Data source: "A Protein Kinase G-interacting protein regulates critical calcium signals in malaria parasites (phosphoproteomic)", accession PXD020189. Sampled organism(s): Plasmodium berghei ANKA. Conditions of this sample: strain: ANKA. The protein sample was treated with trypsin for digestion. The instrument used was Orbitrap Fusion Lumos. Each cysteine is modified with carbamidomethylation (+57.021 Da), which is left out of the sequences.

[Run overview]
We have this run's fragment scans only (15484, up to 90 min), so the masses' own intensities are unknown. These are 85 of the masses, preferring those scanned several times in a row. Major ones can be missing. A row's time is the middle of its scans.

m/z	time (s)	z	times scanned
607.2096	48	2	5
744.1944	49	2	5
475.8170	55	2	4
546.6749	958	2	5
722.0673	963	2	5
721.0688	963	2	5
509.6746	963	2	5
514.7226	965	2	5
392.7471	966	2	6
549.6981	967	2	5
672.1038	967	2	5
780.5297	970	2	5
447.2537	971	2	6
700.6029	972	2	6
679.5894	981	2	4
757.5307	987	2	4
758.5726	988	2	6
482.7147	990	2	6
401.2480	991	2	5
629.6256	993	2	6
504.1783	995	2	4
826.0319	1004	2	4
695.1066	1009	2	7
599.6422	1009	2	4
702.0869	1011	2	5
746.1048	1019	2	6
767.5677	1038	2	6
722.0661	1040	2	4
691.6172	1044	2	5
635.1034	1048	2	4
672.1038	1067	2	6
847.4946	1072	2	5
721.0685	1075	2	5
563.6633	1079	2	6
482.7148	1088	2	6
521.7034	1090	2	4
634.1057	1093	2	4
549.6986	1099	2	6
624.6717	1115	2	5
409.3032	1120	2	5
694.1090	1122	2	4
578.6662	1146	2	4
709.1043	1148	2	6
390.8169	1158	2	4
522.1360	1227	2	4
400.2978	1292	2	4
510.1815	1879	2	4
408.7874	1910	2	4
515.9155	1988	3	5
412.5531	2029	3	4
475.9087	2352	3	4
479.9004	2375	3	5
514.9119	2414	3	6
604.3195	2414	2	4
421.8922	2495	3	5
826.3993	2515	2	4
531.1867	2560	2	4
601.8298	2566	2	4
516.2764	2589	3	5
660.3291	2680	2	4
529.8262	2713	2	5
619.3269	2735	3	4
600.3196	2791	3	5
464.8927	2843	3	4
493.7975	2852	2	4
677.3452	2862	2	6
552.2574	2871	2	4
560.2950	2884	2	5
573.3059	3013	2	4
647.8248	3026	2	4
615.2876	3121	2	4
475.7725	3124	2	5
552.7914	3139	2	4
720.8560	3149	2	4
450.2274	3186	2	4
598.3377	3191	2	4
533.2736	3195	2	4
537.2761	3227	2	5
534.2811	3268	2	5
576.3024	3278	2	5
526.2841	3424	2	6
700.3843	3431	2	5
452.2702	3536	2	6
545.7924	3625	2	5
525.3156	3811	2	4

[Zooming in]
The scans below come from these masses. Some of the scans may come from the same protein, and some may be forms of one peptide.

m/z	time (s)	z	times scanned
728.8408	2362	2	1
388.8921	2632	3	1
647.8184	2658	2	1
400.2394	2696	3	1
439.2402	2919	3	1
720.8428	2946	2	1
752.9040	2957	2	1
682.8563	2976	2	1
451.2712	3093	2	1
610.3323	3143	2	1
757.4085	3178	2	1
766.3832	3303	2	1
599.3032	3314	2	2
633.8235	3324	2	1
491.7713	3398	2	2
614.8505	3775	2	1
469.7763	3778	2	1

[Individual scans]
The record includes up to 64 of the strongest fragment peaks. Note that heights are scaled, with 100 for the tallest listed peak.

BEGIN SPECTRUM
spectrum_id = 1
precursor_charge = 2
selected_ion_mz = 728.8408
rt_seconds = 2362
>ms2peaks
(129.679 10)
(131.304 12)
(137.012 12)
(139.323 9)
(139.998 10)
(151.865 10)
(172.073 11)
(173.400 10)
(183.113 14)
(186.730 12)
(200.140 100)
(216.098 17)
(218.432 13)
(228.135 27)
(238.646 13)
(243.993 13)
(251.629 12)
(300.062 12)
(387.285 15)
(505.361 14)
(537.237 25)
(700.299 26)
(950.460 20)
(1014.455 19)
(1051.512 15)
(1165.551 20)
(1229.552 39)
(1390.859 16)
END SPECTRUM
ID: NLNTSNIYNEM(ox)K
Match probability: 0.90
Fragment annotation: 200.140: a2 | 216.098: int. NT | 228.135: b2 | 537.237: y4 | 700.299: y5 | 950.460: y8-CH4SO | 1014.455: y8 | 1051.512: y9-CH4SO | 1165.551: y10-CH4SO | 1229.552: y10

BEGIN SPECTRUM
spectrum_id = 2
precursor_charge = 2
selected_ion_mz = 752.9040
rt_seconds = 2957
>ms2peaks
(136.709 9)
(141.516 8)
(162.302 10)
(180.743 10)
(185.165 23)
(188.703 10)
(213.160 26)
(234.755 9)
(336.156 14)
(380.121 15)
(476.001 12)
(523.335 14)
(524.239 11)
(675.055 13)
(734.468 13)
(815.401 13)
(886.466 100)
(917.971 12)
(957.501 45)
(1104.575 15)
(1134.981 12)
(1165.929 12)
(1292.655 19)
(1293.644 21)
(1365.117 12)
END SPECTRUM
ID: VLSTFAPSNQAIEK
Match probability: 0.90
Fragment annotation: 185.165: a2 | 213.160: b2 | 336.156: int. STF | 886.466: y8 | 957.501: y9 | 1104.575: y10 | 1292.655: y12

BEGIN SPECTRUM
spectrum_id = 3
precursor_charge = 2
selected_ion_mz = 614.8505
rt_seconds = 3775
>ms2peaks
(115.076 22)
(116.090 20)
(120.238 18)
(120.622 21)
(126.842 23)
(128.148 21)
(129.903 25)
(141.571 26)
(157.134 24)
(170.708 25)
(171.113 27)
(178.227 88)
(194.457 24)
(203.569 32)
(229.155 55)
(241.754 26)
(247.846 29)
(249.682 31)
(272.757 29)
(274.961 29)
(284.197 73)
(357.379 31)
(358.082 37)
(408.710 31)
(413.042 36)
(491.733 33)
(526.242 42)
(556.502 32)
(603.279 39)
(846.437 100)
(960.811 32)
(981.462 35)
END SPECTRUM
ID: GLLVPINYDPK
Match probability: 0.90
Fragment annotation: 171.113: b2 | 284.197: b3 | 846.437: y7

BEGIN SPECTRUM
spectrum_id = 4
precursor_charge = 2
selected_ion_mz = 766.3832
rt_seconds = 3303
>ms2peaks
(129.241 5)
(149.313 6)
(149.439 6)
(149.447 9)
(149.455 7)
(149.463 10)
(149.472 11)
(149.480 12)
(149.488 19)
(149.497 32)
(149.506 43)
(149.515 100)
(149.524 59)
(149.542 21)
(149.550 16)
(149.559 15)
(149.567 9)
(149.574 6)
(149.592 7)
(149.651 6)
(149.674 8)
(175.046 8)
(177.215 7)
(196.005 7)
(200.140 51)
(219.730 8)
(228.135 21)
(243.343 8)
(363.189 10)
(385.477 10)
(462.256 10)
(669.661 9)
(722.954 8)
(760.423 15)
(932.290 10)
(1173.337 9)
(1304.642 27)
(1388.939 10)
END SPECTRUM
ID: NIDSDNLNALVSEK
Match probability: 0.90
Fragment annotation: 200.140: a2 | 228.135: b2 | 363.189: y3 | 462.256: y4 | 760.423: y7 | 1304.642: y12

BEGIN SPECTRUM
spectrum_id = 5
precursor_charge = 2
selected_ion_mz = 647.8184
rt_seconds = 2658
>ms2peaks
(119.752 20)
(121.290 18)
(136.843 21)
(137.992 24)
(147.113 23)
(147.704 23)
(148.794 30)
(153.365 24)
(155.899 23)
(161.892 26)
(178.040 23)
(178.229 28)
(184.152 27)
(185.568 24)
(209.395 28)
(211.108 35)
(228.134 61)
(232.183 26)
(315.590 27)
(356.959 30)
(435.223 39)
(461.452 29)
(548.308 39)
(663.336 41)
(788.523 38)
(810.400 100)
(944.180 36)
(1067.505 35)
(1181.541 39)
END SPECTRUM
ID: INEQFDLSSNK
Match probability: 0.99
Fragment annotation: 147.113: y1 | 211.108: b2-NH3 | 228.134: b2 | 435.223: y4 | 548.308: y5 | 663.336: y6 | 810.400: y7 | 1067.505: y9 | 1181.541: y10

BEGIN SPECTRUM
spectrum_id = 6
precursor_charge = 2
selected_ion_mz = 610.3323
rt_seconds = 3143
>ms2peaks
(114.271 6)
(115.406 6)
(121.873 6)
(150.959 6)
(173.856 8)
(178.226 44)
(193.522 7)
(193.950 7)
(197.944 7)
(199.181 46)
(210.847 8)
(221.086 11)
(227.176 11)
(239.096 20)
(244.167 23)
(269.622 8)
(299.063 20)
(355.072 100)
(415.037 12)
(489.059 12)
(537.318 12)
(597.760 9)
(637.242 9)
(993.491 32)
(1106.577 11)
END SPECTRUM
ID: LLGEEYSAIPK
Match probability: 0.70
Fragment annotation: 199.181: a2 | 227.176: b2 | 244.167: y2 | 993.491: y9 | 1106.577: y10

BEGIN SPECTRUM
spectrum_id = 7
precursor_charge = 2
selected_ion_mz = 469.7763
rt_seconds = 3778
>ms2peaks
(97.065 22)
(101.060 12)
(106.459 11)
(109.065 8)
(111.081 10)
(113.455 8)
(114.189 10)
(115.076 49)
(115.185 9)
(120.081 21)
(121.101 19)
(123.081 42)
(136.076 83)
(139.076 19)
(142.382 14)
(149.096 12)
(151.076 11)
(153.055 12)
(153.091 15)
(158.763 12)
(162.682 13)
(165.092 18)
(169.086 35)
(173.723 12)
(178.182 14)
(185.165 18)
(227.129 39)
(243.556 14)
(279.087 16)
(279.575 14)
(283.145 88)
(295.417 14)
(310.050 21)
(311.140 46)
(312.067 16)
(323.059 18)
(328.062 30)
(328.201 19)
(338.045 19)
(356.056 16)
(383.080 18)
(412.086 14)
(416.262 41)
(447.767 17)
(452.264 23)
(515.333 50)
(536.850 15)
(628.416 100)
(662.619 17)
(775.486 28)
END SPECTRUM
ID: YFLVAIGR
Match probability: 0.98
Fragment annotation: 120.081: Imm-F | 136.076: Imm-Y | 283.145: a2 | 311.140: b2 | 328.201: y3-NH3 | 416.262: y4 | 515.333: y5 | 628.416: y6 | 775.486: y7

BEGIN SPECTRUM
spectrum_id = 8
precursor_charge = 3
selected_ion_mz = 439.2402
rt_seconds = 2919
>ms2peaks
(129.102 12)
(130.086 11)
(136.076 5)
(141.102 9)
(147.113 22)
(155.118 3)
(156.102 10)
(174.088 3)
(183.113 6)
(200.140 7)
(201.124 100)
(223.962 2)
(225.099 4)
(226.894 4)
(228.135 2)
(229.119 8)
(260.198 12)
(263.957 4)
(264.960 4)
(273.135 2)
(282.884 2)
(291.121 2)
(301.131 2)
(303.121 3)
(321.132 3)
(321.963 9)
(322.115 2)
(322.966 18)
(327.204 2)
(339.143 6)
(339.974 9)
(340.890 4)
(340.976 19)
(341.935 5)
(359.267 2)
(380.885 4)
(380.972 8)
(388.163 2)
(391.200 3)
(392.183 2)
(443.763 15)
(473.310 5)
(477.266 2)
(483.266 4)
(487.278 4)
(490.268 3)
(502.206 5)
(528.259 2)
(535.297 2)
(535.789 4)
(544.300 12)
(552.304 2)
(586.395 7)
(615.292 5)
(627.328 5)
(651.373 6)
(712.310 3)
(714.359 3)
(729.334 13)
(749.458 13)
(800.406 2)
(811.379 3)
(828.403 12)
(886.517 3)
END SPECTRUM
ID: DINSHYINVIK
Match probability: 0.99
Fragment annotation: 129.102: y1-H2O | 130.086: y1-NH3 | 136.076: Imm-Y | 147.113: y1 | 200.140: int. IN-CO | 201.124: a2 | 225.099: int. SH | 228.135: int. IN | 229.119: b2 | 260.198: y2 | 273.135: int. HY-CO | 301.131: int. HY | 321.132: int. NSH-H2O | 327.204: int. INV | 339.143: int. NSH | 359.267: y3 | 388.163: int. SHY | 391.200: int. YIN | 443.763: y7++ | 473.310: y4 | 487.278: y8++ | 490.268: int. YINV | 502.206: int. NSHY | 528.259: int. HYIN | 535.297: y9-H2O++ | 535.789: y9-NH3++ | 544.300: y9++ | 586.395: y5 | 712.310: b6-H2O | 749.458: y6 | 886.517: y7

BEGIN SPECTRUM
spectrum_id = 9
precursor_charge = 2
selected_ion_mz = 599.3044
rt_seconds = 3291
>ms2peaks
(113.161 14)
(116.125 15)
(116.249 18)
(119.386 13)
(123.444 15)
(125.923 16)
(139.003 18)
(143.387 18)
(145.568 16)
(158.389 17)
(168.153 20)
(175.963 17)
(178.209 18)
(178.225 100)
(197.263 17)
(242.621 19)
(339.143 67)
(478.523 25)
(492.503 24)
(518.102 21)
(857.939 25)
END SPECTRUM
ID: unknown

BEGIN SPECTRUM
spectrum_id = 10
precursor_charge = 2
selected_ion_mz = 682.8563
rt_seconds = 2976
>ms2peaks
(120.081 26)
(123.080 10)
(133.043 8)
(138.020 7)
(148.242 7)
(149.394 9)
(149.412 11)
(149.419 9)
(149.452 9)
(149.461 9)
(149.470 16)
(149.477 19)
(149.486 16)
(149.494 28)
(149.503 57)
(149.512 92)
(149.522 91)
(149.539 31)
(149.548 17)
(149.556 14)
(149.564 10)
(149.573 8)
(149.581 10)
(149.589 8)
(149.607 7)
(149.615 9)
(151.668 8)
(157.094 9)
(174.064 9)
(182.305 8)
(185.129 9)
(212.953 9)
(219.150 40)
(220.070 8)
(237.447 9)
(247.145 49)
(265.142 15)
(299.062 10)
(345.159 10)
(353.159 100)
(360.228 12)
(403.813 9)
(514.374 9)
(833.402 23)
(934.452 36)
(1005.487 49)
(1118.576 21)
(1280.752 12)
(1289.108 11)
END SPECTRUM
ID: FVIATGNEDGTIK
Match probability: 0.90
Fragment annotation: 120.081: Imm-F | 219.150: a2 | 247.145: b2 | 360.228: b3 | 833.402: y8 | 934.452: y9 | 1005.487: y10 | 1118.576: y11

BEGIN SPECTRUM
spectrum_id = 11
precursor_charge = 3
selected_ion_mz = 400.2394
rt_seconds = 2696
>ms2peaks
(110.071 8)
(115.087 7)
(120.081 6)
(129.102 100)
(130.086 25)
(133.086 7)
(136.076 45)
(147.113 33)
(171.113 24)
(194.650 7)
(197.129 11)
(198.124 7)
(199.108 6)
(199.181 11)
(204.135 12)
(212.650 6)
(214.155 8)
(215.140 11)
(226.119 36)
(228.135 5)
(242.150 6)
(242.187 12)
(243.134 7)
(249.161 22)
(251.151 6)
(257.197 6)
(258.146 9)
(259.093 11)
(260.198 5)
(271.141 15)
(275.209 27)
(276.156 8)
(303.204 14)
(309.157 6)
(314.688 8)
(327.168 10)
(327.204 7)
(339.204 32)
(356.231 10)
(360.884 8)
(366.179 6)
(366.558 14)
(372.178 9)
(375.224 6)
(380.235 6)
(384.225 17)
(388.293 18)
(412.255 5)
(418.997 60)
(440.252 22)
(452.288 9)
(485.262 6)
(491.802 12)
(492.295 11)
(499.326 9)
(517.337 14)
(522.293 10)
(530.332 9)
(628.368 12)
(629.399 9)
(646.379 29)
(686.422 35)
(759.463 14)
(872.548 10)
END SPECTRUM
ID: TPQLIEEIKK
Match probability: 0.99
Fragment annotation: 129.102: y1-H2O | 130.086: y1-NH3 | 147.113: y1 | 171.113: a2 | 194.650: y3++ | 199.108: b2 | 257.197: y2-H2O | 275.209: y2 | 309.157: b3-H2O | 314.688: y5-H2O++ | 327.168: b3 | 339.204: int. PQL | 366.558: y9+++ | 372.178: int. IEE | 380.235: y6++ | 388.293: y3 | 412.255: a4 | 440.252: b4 | 452.288: int. PQLI | 485.262: int. LIEE | 491.802: y8-H2O++ | 492.295: y8-NH3++ | 499.326: y4-H2O | 517.337: y4 | 628.368: y5-H2O | 646.379: y5 | 759.463: y6 | 872.548: y7

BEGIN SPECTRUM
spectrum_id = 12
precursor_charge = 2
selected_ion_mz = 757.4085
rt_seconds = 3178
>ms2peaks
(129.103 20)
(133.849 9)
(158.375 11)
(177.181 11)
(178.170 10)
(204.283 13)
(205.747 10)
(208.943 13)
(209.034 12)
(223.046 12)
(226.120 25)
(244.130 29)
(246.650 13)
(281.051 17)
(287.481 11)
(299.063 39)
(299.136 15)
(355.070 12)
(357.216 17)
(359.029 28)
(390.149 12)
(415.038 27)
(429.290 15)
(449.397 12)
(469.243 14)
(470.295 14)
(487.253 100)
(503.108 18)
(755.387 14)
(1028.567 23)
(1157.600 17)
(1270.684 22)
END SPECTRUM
ID: DKIEDSILLPNEK
Match probability: 0.90
Fragment annotation: 129.103: y1-H2O | 226.120: b2-H2O | 244.130: b2 | 357.216: b3 | 469.243: y4-H2O | 487.253: y4 | 1028.567: y9 | 1157.600: y10 | 1270.684: y11

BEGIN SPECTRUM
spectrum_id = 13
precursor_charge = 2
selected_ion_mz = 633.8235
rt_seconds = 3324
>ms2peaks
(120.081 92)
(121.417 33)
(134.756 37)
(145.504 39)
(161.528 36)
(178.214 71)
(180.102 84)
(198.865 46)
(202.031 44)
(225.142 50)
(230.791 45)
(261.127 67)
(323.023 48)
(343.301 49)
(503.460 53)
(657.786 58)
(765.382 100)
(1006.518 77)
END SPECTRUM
ID: IM(ox)QIFNIDEK
Match probability: 0.35
Fragment annotation: 120.081: Imm-F | 261.127: b2 | 765.382: y6 | 1006.518: y8

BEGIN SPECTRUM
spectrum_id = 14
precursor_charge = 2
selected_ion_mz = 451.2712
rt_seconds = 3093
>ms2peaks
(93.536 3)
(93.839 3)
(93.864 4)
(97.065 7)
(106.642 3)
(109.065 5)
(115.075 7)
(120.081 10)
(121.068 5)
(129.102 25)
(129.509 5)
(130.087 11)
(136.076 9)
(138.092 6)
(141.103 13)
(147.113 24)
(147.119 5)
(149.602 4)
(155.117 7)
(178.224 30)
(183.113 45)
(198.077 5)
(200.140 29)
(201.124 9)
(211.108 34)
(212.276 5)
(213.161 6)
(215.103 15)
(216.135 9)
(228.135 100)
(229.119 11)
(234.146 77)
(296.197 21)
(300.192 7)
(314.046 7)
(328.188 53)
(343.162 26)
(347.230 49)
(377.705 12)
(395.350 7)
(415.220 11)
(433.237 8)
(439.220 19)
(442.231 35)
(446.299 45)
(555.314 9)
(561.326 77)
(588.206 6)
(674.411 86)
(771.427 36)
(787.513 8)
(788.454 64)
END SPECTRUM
ID: LNIDVISK
Match probability: 0.99
Fragment annotation: 129.102: y1-H2O | 130.087: y1-NH3 | 147.113: y1 | 183.113: int. IS-H2O | 200.140: a2 | 201.124: int. IS | 211.108: b2-NH3 | 213.161: int. VI | 215.103: int. DV | 216.135: y2-H2O | 228.135: b2 | 229.119: int. ID | 234.146: y2 | 300.192: int. VIS | 328.188: int. IDV | 343.162: int. NID | 347.230: y3 | 415.220: int. DVIS | 439.220: b4-NH3 | 442.231: int. NIDV | 446.299: y4 | 555.314: b5 | 561.326: y5 | 674.411: y6 | 771.427: y7-NH3 | 788.454: y7

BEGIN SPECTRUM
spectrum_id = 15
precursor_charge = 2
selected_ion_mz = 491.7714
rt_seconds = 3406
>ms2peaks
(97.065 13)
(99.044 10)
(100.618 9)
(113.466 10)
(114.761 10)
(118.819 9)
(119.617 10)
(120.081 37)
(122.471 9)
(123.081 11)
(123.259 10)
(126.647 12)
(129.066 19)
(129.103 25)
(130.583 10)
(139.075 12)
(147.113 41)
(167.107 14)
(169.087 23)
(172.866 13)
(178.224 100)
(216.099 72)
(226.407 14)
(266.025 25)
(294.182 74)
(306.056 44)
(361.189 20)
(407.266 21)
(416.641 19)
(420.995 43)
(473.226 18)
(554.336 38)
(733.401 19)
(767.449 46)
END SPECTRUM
ID: TNNVFIFK
Match probability: 0.99
Fragment annotation: 120.081: Imm-F | 129.103: y1-H2O | 147.113: y1 | 216.099: b2 | 294.182: y2 | 361.189: int. NVF | 407.266: y3 | 554.336: y4 | 767.449: y6

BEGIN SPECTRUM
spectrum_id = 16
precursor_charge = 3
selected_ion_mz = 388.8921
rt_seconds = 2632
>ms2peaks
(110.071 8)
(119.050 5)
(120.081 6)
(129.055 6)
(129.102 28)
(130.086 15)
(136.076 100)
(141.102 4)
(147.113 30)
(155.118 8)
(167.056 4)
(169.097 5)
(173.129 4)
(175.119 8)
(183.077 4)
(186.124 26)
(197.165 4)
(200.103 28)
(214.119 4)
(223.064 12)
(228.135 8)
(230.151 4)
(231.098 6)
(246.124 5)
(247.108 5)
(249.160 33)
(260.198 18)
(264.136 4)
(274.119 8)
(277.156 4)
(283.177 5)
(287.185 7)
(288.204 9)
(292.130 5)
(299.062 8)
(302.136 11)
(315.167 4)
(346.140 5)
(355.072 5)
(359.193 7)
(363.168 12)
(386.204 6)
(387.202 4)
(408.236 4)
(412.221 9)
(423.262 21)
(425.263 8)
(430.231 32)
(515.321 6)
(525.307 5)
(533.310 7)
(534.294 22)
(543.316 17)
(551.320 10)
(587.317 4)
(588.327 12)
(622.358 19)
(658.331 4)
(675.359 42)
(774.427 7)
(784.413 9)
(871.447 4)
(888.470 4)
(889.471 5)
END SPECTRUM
ID: KTEALAQYLK
Match probability: 0.99
Fragment annotation: 129.102: y1-H2O | 130.086: y1-NH3 | 136.076: Imm-Y | 147.113: y1 | 200.103: int. AQ | 230.151: b2 | 231.098: int. TE | 249.160: int. YL-CO | 260.198: y2 | 264.136: int. QY-CO | 277.156: int. YL | 292.130: int. QY | 302.136: int. TEA | 359.193: b3 | 363.168: int. AQY | 412.221: b4-H2O | 423.262: y3 | 430.231: b4 | 515.321: a5 | 525.307: b5-H2O | 533.310: y4-H2O | 534.294: y4-NH3 | 543.316: b5 | 551.320: y4 | 622.358: y5

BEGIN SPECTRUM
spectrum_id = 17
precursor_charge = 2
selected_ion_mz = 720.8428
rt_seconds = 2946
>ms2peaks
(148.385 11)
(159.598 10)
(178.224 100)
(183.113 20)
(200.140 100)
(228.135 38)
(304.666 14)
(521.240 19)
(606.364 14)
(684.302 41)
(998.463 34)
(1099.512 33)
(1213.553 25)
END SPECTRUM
Against scan 1, this peptide measures about 16.00 Da lighter. Recurring here: scan 1's b2. Shifted by that mass: that scan's y4 to 521.240, y5 to 684.302, y8 to 998.463, y10 to 1213.553.
ID: NLNTSNIYNEMK
Match probability: 0.90
Fragment annotation: 200.140: a2 | 228.135: b2 | 521.240: y4 | 684.302: y5 | 998.463: y8 | 1099.512: y9 | 1213.553: y10

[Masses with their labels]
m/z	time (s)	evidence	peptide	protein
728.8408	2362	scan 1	NLNTSNIYNEM(ox)K	Erythrocyte membrane protein (A0A509AJ26)
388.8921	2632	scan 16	KTEALAQYLK	Erythrocyte membrane protein (A0A509AJ26)
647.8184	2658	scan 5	INEQFDLSSNK	GYF domain-containing protein (A0A509AA93)
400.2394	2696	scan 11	TPQLIEEIKK	GYF domain-containing protein (A0A509AA93)
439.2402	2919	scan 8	DINSHYINVIK	Erythrocyte membrane protein (A0A509AJ26)
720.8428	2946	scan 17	NLNTSNIYNEMK	Erythrocyte membrane protein (A0A509AJ26)
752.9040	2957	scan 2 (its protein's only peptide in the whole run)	VLSTFAPSNQAIEK	Cullin-1, putative (A0A509AQL7) (rests on one peptide)
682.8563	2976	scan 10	FVIATGNEDGTIK	Periodic tryptophan protein 2, putative (A0A509AUN7)
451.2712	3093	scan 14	LNIDVISK	Erythrocyte membrane protein (A0A509AJ26)
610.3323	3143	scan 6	LLGEEYSAIPK (uncertain)	Periodic tryptophan protein 2, putative (A0A509AUN7), if the peptide is right
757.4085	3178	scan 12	DKIEDSILLPNEK	GYF domain-containing protein (A0A509AA93)
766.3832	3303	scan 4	NIDSDNLNALVSEK	GYF domain-containing protein (A0A509AA93)
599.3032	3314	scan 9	unassigned	-
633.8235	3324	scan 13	IM(ox)QIFNIDEK (only a guess)	GYF domain-containing protein (A0A509AA93), if the peptide is right
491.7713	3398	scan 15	TNNVFIFK	GYF domain-containing protein (A0A509AA93)
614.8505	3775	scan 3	GLLVPINYDPK	Periodic tryptophan protein 2, putative (A0A509AUN7)
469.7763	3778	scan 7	YFLVAIGR	Periodic tryptophan protein 2, putative (A0A509AUN7)

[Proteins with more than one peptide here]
- Scans 1, 8, 14, 16 and 17: 4 peptides of Erythrocyte membrane protein (PBANKA_0804100, A0A509AJ26). These scans cover residues 512-523, 551-558, 822-832 and 866-875 of its 1572 residues.
- Scans 3, 7 and 10: 3 peptides of Periodic tryptophan protein 2, putative (PBANKA_1227900, A0A509AUN7). These scans cover residues 130-137, 473-485 and 917-927 of its 1098 residues. Scan 6 may belong here too.
- Scans 4, 5, 11, 12 and 15: 5 peptides of GYF domain-containing protein (PBANKA_0103300, A0A509AA93). These scans cover residues 656-666, 1110-1117, 1341-1353, 1540-1549 and 1567-1580 of its 2033 residues. Scan 13 may belong here too.